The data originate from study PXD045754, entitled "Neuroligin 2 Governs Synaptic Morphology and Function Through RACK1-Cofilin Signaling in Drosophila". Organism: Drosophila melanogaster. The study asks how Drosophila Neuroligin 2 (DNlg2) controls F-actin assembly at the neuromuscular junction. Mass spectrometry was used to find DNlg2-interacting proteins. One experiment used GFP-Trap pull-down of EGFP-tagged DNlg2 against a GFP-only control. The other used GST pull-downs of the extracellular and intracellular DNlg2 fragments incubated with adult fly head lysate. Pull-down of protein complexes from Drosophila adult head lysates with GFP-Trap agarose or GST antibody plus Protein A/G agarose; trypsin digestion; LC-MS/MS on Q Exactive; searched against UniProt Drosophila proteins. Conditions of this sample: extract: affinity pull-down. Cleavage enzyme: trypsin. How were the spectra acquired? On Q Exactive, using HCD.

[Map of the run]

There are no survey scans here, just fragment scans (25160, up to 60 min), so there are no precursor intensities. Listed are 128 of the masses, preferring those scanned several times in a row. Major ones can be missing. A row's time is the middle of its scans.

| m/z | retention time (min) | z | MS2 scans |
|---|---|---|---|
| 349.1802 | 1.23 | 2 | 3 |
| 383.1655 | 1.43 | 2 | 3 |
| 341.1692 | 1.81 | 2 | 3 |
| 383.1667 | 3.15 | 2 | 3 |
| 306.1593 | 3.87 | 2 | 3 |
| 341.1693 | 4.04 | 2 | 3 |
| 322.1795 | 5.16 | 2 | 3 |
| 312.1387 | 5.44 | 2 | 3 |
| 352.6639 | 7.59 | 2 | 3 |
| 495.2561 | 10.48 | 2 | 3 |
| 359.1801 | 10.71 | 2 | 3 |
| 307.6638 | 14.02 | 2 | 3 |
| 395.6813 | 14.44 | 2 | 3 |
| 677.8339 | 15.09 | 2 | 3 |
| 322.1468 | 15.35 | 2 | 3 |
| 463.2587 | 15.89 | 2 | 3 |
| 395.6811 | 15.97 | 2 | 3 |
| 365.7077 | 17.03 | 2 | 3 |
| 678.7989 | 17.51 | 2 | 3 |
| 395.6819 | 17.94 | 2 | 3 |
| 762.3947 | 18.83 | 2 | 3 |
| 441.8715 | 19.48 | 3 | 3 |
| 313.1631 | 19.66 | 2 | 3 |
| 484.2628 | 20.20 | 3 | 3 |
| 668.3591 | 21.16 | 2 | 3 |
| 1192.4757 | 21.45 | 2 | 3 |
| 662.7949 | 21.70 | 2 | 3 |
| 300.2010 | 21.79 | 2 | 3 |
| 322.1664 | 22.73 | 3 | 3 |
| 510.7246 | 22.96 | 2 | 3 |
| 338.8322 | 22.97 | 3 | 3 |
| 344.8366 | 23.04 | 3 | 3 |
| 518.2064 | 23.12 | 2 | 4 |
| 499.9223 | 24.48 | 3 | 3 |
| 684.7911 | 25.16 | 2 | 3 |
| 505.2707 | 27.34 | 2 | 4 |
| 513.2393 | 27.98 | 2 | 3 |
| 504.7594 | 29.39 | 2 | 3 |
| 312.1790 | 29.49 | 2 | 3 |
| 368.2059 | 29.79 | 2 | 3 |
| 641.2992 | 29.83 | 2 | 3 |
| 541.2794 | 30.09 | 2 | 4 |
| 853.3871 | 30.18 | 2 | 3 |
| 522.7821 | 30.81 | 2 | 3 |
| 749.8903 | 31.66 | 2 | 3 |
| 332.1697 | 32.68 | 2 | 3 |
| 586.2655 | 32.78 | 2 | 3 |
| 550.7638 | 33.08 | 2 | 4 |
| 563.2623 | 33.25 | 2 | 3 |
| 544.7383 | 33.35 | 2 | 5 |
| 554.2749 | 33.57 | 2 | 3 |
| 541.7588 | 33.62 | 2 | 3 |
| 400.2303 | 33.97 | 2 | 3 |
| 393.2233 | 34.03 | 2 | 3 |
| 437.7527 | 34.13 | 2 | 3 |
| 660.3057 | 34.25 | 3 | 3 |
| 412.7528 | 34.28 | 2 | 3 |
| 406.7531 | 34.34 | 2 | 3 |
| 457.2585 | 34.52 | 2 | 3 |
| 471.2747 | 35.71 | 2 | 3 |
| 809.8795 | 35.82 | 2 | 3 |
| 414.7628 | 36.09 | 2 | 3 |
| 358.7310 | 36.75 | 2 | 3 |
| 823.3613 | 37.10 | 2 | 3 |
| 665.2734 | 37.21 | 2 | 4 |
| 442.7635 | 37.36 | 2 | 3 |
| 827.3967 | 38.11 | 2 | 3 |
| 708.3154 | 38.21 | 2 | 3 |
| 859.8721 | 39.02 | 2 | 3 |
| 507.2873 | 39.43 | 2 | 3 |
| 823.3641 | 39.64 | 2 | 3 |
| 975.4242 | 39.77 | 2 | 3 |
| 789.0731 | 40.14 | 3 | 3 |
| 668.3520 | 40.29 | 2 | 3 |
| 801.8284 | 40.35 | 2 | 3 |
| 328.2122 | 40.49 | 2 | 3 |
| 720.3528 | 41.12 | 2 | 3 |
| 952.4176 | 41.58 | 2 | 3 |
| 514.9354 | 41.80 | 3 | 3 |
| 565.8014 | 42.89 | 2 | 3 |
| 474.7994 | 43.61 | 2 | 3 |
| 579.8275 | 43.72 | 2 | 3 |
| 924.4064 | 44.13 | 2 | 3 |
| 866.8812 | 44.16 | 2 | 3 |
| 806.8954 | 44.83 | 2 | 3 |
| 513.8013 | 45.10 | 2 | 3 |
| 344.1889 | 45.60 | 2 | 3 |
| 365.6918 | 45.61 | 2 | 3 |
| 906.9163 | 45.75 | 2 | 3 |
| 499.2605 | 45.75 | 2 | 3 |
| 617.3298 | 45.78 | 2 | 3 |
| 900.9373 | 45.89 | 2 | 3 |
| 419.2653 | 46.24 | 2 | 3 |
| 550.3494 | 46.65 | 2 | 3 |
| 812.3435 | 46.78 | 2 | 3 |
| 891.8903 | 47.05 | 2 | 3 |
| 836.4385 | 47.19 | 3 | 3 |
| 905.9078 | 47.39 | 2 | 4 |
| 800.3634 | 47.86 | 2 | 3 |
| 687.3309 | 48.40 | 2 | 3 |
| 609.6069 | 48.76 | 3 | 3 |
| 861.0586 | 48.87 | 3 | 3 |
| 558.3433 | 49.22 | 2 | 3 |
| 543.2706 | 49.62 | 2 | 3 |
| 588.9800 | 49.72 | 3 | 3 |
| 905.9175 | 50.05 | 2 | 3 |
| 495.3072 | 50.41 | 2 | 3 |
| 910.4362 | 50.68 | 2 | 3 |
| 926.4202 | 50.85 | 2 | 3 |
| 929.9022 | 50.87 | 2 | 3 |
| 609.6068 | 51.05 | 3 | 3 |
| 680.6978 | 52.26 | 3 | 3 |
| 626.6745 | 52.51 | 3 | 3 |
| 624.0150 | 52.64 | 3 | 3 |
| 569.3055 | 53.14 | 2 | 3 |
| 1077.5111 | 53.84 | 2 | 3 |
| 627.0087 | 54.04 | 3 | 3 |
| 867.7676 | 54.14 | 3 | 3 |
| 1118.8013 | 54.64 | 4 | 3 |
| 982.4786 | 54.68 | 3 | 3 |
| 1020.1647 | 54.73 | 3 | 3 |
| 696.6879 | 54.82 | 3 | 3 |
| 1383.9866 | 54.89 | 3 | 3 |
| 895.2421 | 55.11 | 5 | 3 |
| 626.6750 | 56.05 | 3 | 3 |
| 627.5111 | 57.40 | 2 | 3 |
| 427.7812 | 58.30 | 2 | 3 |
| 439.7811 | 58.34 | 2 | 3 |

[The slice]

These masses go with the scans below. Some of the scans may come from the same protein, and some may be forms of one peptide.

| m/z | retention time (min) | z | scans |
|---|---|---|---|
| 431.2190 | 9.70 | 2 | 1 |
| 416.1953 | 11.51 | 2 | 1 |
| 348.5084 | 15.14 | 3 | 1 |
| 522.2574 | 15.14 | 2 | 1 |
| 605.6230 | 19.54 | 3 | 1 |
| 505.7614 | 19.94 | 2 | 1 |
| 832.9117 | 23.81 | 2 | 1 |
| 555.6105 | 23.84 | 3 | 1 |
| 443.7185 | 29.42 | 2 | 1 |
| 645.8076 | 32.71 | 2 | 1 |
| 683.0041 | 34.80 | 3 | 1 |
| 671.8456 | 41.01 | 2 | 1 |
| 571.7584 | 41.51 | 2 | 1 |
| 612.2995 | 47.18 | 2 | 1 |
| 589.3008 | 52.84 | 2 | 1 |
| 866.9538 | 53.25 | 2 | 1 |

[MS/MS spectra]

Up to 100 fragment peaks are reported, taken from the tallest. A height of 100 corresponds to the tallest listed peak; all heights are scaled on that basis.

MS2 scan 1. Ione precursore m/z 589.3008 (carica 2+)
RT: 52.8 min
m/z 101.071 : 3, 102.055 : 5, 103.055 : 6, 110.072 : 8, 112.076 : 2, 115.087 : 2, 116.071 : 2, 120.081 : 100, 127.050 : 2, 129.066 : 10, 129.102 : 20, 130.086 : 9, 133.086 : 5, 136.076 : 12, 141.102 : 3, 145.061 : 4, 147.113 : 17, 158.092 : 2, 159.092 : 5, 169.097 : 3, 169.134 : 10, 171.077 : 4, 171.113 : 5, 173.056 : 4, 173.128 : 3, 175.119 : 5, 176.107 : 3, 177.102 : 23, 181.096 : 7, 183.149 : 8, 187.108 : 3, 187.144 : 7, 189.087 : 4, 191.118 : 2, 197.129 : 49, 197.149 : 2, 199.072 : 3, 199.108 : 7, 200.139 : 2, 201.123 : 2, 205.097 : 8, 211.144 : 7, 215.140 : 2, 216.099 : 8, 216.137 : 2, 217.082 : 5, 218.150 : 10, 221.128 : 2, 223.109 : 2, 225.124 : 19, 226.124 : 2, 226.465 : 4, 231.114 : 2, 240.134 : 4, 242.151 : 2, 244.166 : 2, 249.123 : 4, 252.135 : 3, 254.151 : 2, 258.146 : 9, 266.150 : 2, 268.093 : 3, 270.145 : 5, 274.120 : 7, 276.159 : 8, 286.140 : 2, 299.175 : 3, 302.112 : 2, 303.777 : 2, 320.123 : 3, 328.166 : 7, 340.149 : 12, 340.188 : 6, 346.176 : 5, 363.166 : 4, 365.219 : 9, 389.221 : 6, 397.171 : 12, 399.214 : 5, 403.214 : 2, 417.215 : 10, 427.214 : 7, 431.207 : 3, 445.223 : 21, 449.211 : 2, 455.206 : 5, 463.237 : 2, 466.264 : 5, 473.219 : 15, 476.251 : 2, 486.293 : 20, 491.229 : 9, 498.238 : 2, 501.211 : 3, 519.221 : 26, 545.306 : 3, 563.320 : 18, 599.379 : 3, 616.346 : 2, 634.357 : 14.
Leading candidate: [Gln->pyro-Glu]-QIDGFAPTFAK
ID confidence: 99%
Ion assignments: 147.113 is y1+, 218.150 is y2+, 365.219 is y3+, 466.264 is y4+, 563.320 is y5+, 634.357 is y6+, 225.124 is b2+, 340.149 is b3+, 397.171 is b4+, 129.102 is y1-H2O+, 130.086 is y1-NH3+, 200.139 is y2-H2O+, 201.123 is y2-NH3+, 545.306 is y5-H2O+, 616.346 is y6-H2O+, 197.129 is a2+, 252.135 is internal-APT-H2O, 270.145 is internal-APT, 286.140 is internal-IDG, 320.123 is internal-DGF, 328.166 is internal-PTF-H2O, 346.176 is internal-PTF, 417.215 is internal-FAPT, 101.071 is Q immonium, 120.081 is F immonium

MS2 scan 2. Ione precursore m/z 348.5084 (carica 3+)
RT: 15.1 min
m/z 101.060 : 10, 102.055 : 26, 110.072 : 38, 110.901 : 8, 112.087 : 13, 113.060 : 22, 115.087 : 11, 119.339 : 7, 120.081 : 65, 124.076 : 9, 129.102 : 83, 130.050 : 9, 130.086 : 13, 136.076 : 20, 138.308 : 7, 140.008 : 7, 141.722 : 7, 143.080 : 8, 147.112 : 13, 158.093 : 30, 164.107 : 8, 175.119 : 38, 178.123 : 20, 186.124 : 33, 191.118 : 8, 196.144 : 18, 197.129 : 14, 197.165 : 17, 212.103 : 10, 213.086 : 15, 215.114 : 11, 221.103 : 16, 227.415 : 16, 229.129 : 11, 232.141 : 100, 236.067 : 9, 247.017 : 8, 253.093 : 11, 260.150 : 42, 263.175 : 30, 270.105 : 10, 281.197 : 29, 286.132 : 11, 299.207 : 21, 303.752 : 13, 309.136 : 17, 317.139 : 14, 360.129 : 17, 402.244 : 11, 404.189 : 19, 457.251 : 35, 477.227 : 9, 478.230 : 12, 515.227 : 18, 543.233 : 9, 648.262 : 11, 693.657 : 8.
Leading candidate: GKLPDEGDGR
ID confidence: 99%
Ion assignments: 175.119 is y1+, 232.141 is y2+, 404.189 is y4+, 648.262 is y6+, 186.124 is b2+, 299.207 is b3+, 158.093 is y1-NH3+, 215.114 is y2-NH3+, 515.227 is y5-H2O+, 281.197 is b3-H2O+, 102.055 is E immonium, 112.087 is R-NH3 immonium

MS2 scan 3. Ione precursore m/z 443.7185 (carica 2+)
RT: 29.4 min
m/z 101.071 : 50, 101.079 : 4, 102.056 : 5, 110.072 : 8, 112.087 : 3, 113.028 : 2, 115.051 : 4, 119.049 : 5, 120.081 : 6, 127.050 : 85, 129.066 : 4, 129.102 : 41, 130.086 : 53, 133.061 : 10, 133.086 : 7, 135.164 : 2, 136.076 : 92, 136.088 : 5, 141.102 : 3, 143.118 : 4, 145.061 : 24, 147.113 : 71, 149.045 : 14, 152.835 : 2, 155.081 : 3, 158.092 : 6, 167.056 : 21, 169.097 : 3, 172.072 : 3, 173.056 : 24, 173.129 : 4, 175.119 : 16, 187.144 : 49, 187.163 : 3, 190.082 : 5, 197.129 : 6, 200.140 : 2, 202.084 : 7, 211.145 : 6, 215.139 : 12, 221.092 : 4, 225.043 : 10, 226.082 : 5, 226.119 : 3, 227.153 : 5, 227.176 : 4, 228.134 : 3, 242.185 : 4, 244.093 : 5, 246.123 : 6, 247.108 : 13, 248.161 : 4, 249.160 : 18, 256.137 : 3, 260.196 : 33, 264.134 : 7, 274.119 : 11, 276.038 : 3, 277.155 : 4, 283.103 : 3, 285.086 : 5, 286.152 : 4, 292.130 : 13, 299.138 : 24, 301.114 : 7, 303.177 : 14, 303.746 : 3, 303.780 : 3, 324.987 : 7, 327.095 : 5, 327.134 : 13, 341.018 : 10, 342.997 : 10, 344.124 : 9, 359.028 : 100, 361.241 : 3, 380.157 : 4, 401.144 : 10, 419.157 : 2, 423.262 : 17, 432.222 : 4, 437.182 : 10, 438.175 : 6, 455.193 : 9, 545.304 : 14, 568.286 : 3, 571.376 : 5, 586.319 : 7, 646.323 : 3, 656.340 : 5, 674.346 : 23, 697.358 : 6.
Leading candidate: GDQYYIK
ID confidence: 95%
Ion assignments: 147.113 is y1+, 260.196 is y2+, 423.262 is y3+, 586.319 is y4+, 173.056 is b2+, 301.114 is b3+, 129.102 is y1-H2O+, 130.086 is y1-NH3+, 242.185 is y2-H2O+, 697.358 is y5-NH3+, 283.103 is b3-H2O+, 145.061 is a2+, 455.193 is internal-QYY, 101.071 is Q immonium, 136.076 is Y immonium

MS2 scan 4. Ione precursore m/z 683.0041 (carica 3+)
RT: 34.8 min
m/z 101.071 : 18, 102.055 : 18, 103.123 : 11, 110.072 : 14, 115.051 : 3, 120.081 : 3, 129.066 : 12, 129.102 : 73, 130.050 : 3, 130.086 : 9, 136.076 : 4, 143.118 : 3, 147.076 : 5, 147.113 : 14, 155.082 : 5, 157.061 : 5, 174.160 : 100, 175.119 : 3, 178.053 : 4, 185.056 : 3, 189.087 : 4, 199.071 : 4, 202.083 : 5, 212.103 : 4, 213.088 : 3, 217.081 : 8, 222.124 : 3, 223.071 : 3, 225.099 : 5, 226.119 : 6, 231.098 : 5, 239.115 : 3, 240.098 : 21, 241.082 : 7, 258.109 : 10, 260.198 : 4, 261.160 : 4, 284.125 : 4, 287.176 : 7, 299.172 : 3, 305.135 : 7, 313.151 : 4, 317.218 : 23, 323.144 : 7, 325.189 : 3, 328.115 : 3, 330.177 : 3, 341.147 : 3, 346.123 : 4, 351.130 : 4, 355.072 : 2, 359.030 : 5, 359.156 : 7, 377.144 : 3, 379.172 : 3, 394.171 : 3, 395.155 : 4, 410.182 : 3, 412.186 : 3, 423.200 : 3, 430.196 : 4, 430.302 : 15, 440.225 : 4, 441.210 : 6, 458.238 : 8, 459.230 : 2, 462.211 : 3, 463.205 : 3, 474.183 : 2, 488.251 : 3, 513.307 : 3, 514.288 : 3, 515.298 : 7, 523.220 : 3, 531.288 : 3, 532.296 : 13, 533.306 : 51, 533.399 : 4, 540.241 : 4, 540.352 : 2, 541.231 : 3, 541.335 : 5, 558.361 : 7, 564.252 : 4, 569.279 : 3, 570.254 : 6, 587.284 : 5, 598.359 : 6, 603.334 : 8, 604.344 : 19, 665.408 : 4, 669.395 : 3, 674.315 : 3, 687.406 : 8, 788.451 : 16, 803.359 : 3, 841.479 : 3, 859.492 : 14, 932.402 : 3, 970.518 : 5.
Leading candidate: SNKQESEEQQATEQIGLK
ID confidence: 99%
Ion assignments: 147.113 is y1+, 260.198 is y2+, 317.218 is y3+, 430.302 is y4+, 558.361 is y5+, 687.406 is y6+, 788.451 is y7+, 859.492 is y8+, 202.083 is b2+, 330.177 is b3+, 458.238 is b4+, 587.284 is b5+, 674.315 is b6+, 803.359 is b7+, 932.402 is b8+, 129.102 is y1-H2O+, 130.086 is y1-NH3+, 541.335 is y5-NH3+, 669.395 is y6-H2O+, 841.479 is y8-H2O+, 970.518 is y9-NH3+, 185.056 is b2-NH3+, 313.151 is b3-NH3+, 440.225 is b4-H2O+, 441.210 is b4-NH3+, 569.279 is b5-H2O+, 570.254 is b5-NH3+, 299.172 is internal-QIG, 328.115 is internal-ESE-H2O, 341.147 is internal-TEQ-H2O, 346.123 is internal-ESE, 359.156 is internal-TEQ, 430.196 is internal-QATE, 474.183 is internal-QESE, 101.071 is Q immonium, 102.055 is E immonium

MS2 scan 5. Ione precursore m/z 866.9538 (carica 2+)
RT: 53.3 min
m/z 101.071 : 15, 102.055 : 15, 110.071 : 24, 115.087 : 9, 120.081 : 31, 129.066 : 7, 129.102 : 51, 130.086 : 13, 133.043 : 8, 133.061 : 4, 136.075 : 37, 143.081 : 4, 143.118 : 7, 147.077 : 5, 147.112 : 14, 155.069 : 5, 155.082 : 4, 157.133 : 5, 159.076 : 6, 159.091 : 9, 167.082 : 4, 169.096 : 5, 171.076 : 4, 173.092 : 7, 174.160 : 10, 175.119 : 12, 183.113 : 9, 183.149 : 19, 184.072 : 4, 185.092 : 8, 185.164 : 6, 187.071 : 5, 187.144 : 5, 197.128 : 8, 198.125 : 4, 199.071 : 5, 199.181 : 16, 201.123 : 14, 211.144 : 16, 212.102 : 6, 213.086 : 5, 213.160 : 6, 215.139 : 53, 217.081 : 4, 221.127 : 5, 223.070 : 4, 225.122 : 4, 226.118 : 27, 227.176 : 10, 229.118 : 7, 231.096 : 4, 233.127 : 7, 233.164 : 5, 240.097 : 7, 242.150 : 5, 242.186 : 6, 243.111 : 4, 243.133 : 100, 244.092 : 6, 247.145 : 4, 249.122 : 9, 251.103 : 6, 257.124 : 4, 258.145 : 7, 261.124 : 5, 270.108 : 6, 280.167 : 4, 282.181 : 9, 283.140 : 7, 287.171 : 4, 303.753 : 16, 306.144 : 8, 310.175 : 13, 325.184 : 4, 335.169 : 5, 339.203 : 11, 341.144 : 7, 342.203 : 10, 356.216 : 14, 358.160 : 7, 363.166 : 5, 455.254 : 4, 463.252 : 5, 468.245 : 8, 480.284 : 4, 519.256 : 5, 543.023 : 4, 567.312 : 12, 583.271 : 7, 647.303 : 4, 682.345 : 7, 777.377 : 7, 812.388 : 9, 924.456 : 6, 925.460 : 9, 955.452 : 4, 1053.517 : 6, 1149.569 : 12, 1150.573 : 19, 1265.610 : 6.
Leading candidate: LELLDPQLEDSGLYK
ID confidence: 99%
Ion assignments: 147.112 is y1+, 310.175 is y2+, 480.284 is y4+, 567.312 is y5+, 682.345 is y6+, 924.456 is y8+, 1149.569 is y10+, 243.133 is b2+, 356.216 is b3+, 129.102 is y1-H2O+, 130.086 is y1-NH3+, 463.252 is y4-NH3+, 225.122 is b2-H2O+, 215.139 is a2+, 258.145 is internal-SGL, 339.203 is internal-PQL, 341.144 is internal-DPQ, 342.203 is internal-LLD, 358.160 is internal-LED, 468.245 is internal-PQLE, 583.271 is internal-PQLED, 101.071 is Q immonium, 102.055 is E immonium, 136.075 is Y immonium

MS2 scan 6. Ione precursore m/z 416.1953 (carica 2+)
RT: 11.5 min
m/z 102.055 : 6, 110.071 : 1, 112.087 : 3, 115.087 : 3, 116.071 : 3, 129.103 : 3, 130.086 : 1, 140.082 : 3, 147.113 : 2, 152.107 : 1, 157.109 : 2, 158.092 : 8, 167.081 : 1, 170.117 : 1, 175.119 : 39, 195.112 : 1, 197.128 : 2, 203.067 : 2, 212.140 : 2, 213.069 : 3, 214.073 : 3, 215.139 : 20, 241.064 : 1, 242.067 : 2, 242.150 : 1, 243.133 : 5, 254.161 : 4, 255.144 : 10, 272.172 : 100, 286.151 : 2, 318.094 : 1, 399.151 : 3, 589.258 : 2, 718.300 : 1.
Leading candidate: LESDDPR
ID confidence: 40%
Also possible: EIDSDPR [10%]; something unlisted [50%]
More than one peptide fits the precursor and some of the fragments.
Ion assignments for the first candidate: 175.119 is y1+, 272.172 is y2+, 589.258 is y5+, 718.300 is y6+, 243.133 is b2+, 157.109 is y1-H2O+, 158.092 is y1-NH3+, 254.161 is y2-H2O+, 255.144 is y2-NH3+, 215.139 is a2+, 203.067 is internal-SD, 318.094 is internal-SDD, 102.055 is E immonium, 112.087 is R-NH3 immonium

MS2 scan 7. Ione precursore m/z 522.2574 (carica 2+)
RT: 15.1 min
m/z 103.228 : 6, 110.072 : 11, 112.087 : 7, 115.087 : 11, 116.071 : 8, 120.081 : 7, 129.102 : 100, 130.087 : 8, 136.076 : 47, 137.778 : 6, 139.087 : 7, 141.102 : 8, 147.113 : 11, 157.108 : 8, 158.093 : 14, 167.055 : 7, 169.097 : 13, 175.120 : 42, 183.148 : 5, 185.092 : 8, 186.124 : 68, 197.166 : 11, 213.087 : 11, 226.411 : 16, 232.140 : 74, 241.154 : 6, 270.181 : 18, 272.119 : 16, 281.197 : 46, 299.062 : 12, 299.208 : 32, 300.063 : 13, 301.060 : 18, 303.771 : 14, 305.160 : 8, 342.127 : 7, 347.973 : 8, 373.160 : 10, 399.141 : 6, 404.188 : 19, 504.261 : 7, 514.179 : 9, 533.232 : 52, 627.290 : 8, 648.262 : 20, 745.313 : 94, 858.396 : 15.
The same neutral mass as scan 2, in a different charge state and at about the same time. Recurring here: that scan's b2+, b3+, y1+, y2+, y4+ and y6+.
Leading candidate: GKLPDEGDGR
ID confidence: 99%
Ion assignments: 175.120 is y1+, 232.140 is y2+, 404.188 is y4+, 533.232 is y5+, 648.262 is y6+, 745.313 is y7+, 373.160 is y7++, 858.396 is y8+, 186.124 is b2+, 299.208 is b3+, 157.108 is y1-H2O+, 158.093 is y1-NH3+, 169.097 is b2-NH3+, 281.197 is b3-H2O+, 185.092 is internal-PD-CO, 213.087 is internal-PD, 342.127 is internal-PDE, 514.179 is internal-PDEGD, 112.087 is R-NH3 immonium

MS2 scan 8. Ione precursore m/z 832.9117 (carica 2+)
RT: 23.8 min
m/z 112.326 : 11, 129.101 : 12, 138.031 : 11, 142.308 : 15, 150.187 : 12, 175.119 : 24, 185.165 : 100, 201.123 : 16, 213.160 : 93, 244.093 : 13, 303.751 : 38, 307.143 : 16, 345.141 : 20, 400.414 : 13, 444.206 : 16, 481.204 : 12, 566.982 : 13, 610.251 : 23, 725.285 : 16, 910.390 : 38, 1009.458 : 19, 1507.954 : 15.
Leading candidate: VIVTNEVGKDESSC[Carbamidomethyl]K
ID confidence: 99%
Ion assignments: 307.143 is y2+, 481.204 is y4+, 610.251 is y5+, 725.285 is y6+, 910.390 is y8+, 1009.458 is y9+, 213.160 is b2+, 129.101 is y1-H2O+, 185.165 is a2+, 201.123 is internal-VT, 244.093 is internal-NE, 345.141 is internal-TNE, 444.206 is internal-VTNE

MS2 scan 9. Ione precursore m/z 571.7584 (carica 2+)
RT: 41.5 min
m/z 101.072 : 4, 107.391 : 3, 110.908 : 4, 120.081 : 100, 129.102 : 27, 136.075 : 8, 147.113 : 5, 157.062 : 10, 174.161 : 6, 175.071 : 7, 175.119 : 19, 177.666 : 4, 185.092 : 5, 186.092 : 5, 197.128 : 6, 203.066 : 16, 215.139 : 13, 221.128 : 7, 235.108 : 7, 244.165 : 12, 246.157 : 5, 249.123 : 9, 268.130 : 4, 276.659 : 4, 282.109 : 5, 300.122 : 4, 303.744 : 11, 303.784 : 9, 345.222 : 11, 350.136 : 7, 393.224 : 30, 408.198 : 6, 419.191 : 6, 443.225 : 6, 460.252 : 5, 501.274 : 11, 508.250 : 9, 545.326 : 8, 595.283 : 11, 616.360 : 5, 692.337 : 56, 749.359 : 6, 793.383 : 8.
Leading candidate: SDFTPSDFAR
ID confidence: 99%
Ion assignments: 175.119 is y1+, 246.157 is y2+, 393.224 is y3+, 508.250 is y4+, 595.283 is y5+, 692.337 is y6+, 793.383 is y7+, 203.066 is b2+, 350.136 is b3+, 175.071 is a2+, 185.092 is internal-PS, 221.128 is internal-FT-CO, 249.123 is internal-FT, 120.081 is F immonium

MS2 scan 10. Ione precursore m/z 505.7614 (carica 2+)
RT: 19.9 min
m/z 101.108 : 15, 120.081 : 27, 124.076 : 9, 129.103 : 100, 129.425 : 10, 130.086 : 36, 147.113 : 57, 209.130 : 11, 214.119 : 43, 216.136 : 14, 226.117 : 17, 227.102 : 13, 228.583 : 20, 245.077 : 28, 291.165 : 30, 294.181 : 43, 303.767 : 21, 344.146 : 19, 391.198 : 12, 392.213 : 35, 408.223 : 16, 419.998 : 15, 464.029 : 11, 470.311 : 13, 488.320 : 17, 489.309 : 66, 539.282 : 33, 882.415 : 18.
Leading candidate: KDEVFTGSK
ID confidence: 99%
Ion assignments: 147.113 is y1+, 291.165 is y3+, 392.213 is y4+, 539.282 is y5+, 882.415 is y8+, 129.103 is y1-H2O+, 130.086 is y1-NH3+, 226.117 is b2-H2O+, 227.102 is b2-NH3+, 101.108 is a1+, 216.136 is a2+, 344.146 is internal-DEV, 120.081 is F immonium

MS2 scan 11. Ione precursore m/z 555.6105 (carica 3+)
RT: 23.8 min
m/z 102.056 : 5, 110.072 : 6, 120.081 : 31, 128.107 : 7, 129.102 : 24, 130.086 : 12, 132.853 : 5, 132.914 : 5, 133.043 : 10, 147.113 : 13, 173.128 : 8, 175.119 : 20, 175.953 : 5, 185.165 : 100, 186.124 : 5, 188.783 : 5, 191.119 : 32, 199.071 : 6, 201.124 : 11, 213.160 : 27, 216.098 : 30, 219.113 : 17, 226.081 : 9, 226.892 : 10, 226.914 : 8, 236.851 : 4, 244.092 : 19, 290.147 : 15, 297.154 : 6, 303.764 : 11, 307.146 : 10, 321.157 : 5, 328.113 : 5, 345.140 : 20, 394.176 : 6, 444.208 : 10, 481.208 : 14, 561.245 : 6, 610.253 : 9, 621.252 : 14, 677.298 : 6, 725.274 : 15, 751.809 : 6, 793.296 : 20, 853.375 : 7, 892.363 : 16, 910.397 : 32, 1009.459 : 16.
Same neutral mass as scan 8, at another charge and at about the same time. Recurring here: that scan's b2+, y2+, y4+, y5+, y6+, y8+ and y9+.
Leading candidate: VIVTNEVGKDESSC[Carbamidomethyl]K
ID confidence: 99%
Ion assignments: 147.113 is y1+, 307.146 is y2+, 394.176 is y3+, 481.208 is y4+, 610.253 is y5+, 725.274 is y6+, 853.375 is y7+, 910.397 is y8+, 1009.459 is y9+, 677.298 is y12++, 213.160 is b2+, 129.102 is y1-H2O+, 130.086 is y1-NH3+, 561.245 is y10-NH3++, 185.165 is a2+, 173.128 is internal-VT-CO, 186.124 is internal-GK, 201.124 is internal-VT, 216.098 is internal-TN, 226.081 is internal-NE-H2O, 244.092 is internal-NE, 345.140 is internal-TNE, 444.208 is internal-VTNE, 102.056 is E immonium, 133.043 is C(cam) immonium

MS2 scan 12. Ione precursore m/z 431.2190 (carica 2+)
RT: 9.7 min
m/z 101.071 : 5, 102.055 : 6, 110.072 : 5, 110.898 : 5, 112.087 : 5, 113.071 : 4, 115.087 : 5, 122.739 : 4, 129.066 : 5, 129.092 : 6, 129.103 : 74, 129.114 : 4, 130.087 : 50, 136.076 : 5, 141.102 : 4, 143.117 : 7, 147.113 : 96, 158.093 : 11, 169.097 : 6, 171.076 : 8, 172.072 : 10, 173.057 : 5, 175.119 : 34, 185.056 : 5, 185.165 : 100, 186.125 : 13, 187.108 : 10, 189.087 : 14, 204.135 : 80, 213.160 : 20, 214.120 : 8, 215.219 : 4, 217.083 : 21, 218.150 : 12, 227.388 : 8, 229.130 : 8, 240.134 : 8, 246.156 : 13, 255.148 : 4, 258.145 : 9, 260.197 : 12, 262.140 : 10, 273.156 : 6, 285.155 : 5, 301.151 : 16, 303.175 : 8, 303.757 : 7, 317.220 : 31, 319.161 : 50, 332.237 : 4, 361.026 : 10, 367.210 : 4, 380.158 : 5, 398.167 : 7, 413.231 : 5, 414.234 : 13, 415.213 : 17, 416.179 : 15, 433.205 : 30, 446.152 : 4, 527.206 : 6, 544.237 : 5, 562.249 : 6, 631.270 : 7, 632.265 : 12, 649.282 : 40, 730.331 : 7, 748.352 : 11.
Leading candidate: IVSENN[Deamidated]GK
ID confidence: 98%
Ion assignments: 147.113 is y1+, 204.135 is y2+, 319.161 is y3+, 433.205 is y4+, 562.249 is y5+, 649.282 is y6+, 748.352 is y7+, 213.160 is b2+, 129.103 is y1-H2O+, 130.087 is y1-NH3+, 186.125 is y2-H2O+, 187.108 is y2-NH3+, 301.151 is y3-H2O+, 416.179 is y4-NH3+, 544.237 is y5-H2O+, 631.270 is y6-H2O+, 730.331 is y7-H2O+, 185.165 is a2+, 173.057 is internal-N[Deamidated]G, 189.087 is internal-SE-CO, 217.083 is internal-SE, 446.152 is internal-SENN[Deamidated], 102.055 is E immonium

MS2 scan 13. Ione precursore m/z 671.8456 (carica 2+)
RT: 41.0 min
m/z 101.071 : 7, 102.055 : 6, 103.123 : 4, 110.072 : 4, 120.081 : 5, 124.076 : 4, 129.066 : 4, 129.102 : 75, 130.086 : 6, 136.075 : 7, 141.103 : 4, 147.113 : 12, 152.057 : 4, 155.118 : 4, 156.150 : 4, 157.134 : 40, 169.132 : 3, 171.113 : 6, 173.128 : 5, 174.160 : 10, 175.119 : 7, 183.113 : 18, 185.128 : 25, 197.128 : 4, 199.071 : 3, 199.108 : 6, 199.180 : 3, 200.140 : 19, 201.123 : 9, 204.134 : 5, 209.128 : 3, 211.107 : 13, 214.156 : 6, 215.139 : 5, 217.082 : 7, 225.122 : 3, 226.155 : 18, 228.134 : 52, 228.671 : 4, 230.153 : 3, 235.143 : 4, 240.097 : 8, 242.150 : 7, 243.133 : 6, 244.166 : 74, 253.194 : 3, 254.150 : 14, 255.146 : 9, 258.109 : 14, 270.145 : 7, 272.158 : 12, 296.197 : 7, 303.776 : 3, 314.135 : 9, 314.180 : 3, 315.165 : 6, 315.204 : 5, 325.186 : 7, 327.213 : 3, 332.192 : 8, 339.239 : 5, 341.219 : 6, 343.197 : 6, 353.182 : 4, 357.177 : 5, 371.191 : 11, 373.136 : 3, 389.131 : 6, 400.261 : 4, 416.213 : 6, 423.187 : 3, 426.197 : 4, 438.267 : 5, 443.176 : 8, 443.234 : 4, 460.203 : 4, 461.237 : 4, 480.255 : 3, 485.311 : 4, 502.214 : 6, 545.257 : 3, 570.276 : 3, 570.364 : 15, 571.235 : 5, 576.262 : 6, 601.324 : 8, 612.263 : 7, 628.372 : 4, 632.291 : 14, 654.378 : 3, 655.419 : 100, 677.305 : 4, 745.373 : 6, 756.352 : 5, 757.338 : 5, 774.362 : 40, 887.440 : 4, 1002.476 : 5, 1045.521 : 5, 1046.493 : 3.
Leading candidate: INIEQISEGDPK
ID confidence: 99%
Ion assignments: 147.113 is y1+, 244.166 is y2+, 416.213 is y4+, 545.257 is y5+, 632.291 is y6+, 745.373 is y7+, 1002.476 is y9+, 228.134 is b2+, 341.219 is b3+, 129.102 is y1-H2O+, 130.086 is y1-NH3+, 226.155 is y2-H2O+, 211.107 is b2-NH3+, 200.140 is a2+, 353.182 is internal-IEQ-H2O, 357.177 is internal-NIE, 371.191 is internal-IEQ, 389.131 is internal-SEGD, 101.071 is Q immonium, 102.055 is E immonium
Likely also present: AILGTLPTDEQGK, 2+, precursor 671.86. Ions: 185.128 is b2+, 204.134 is y2+, 332.192 is y3+, 461.237 is y4+, 576.262 is y5+, 677.305 is y6+, 774.362 is y7+, 1045.521 is y10+

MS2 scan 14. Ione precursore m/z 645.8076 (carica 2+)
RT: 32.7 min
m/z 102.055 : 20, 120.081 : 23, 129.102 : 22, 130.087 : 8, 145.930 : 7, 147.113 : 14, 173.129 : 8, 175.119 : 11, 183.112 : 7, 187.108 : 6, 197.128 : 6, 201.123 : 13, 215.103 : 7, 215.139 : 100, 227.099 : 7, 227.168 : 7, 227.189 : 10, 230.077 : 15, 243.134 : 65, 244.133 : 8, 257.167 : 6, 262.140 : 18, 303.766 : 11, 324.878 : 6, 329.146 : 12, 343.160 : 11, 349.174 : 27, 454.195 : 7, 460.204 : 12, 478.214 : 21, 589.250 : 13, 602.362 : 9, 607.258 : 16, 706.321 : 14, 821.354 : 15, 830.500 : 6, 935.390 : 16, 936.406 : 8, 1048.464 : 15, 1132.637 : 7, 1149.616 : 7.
Leading candidate: LEINDVEESDK
ID confidence: 99%
Ion assignments: 147.113 is y1+, 262.140 is y2+, 349.174 is y3+, 478.214 is y4+, 607.258 is y5+, 706.321 is y6+, 821.354 is y7+, 935.390 is y8+, 243.134 is b2+, 129.102 is y1-H2O+, 130.087 is y1-NH3+, 244.133 is y2-H2O+, 460.204 is y4-H2O+, 589.250 is y5-H2O+, 215.139 is a2+, 187.108 is internal-DV-CO, 215.103 is internal-DV, 230.077 is internal-ND, 329.146 is internal-NDV, 343.160 is internal-IND, 102.055 is E immonium

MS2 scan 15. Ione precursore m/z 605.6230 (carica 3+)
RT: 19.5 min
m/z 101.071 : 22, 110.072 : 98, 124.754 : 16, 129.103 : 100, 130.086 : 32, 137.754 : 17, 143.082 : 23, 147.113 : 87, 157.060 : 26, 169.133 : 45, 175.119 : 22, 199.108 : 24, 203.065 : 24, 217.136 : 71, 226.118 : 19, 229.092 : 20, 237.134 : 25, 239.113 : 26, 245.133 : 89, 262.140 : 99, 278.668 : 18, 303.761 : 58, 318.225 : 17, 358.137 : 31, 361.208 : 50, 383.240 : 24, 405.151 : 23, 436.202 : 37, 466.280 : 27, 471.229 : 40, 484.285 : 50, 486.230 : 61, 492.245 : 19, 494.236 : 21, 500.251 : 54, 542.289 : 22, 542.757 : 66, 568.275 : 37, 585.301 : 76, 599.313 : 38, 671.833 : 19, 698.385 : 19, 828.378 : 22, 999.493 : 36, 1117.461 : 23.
Leading candidate: KNNEVISDSNDDTHVK
ID confidence: 99%
Ion assignments: 147.113 is y1+, 383.240 is y3+, 484.285 is y4+, 599.313 is y5+, 828.378 is y7+, 1117.461 is y10+, 486.230 is b4+, 585.301 is b5+, 698.385 is b6+, 494.236 is b9++, 129.103 is y1-H2O+, 130.086 is y1-NH3+, 466.280 is y4-H2O+, 226.118 is b2-NH3+, 568.275 is b5-NH3+, 542.757 is b10-NH3++, 358.137 is internal-NNE, 110.072 is H immonium

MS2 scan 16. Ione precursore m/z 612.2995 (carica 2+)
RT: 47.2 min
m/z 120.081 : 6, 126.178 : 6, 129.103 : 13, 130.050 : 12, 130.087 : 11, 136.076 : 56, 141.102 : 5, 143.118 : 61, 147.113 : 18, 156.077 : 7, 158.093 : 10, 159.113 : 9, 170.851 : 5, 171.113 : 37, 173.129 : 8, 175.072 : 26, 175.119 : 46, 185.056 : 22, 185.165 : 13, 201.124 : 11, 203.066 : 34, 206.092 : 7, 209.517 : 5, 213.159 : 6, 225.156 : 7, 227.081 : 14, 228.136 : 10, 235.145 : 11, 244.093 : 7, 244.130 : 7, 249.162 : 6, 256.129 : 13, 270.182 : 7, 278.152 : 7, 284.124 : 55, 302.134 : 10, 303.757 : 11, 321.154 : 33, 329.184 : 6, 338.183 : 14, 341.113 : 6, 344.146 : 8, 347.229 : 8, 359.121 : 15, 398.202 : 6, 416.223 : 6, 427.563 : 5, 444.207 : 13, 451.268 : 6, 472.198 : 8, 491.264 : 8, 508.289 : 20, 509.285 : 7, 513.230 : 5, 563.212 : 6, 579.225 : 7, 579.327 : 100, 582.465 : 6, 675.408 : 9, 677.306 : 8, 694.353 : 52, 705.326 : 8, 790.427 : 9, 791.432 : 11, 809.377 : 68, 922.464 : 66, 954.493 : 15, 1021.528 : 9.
Leading candidate: DSVLDDAGLYR
ID confidence: 99%
Ion assignments: 175.119 is y1+, 338.183 is y2+, 451.268 is y3+, 508.289 is y4+, 579.327 is y5+, 694.353 is y6+, 809.377 is y7+, 922.464 is y8+, 1021.528 is y9+, 203.066 is b2+, 302.134 is b3+, 158.093 is y1-NH3+, 321.154 is y2-NH3+, 491.264 is y4-NH3+, 185.056 is b2-H2O+, 284.124 is b3-H2O+, 175.072 is a2+, 143.118 is internal-GL-CO, 171.113 is internal-GL, 185.165 is internal-VL-CO, 213.159 is internal-VL, 244.093 is internal-DAG, 344.146 is internal-LDD, 359.121 is internal-DDAG, 136.076 is Y immonium

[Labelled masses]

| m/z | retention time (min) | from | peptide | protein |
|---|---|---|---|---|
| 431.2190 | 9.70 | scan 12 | IVSENN[Deamidated]GK | Bent, isoform F (D1YSG0) |
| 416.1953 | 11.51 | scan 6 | LESDDPR (only a guess) | Bent, isoform F (D1YSG0), if the peptide is right |
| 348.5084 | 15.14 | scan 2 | GKLPDEGDGR | Bent, isoform F (D1YSG0) |
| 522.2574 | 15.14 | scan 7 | GKLPDEGDGR | Bent, isoform F (D1YSG0) |
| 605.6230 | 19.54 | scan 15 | KNNEVISDSNDDTHVK | a variant or close relative of Bent, isoform F (D1YSG0) |
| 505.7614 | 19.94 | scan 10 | KDEVFTGSK | Bent, isoform F (D1YSG0) |
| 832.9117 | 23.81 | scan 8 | VIVTNEVGKDESSC[Carbamidomethyl]K | Bent, isoform F (D1YSG0) |
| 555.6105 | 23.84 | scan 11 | VIVTNEVGKDESSC[Carbamidomethyl]K | Bent, isoform F (D1YSG0) |
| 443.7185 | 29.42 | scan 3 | GDQYYIK | Bent, isoform F (D1YSG0) |
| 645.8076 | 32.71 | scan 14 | LEINDVEESDK | Bent, isoform F (D1YSG0) |
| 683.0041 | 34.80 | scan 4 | SNKQESEEQQATEQIGLK | Bent, isoform F (D1YSG0) |
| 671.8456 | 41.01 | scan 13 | INIEQISEGDPK | Bent, isoform F (D1YSG0) |
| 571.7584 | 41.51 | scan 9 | SDFTPSDFAR | Bent, isoform F (D1YSG0) |
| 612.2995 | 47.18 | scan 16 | DSVLDDAGLYR | Bent, isoform F (D1YSG0) |
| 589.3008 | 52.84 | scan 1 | [Gln->pyro-Glu]-QIDGFAPTFAK | Bent, isoform F (D1YSG0) |
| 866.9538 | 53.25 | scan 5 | LELLDPQLEDSGLYK | Bent, isoform F (D1YSG0) |

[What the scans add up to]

- Scans 1, 2, 3, 4, 5, 7, 8, 9, 10, 11, 12, 13, 14, 15 and 16: 13 peptides of Bent, isoform F (bt, D1YSG0) or of its close relatives. Scan 6 may belong here too.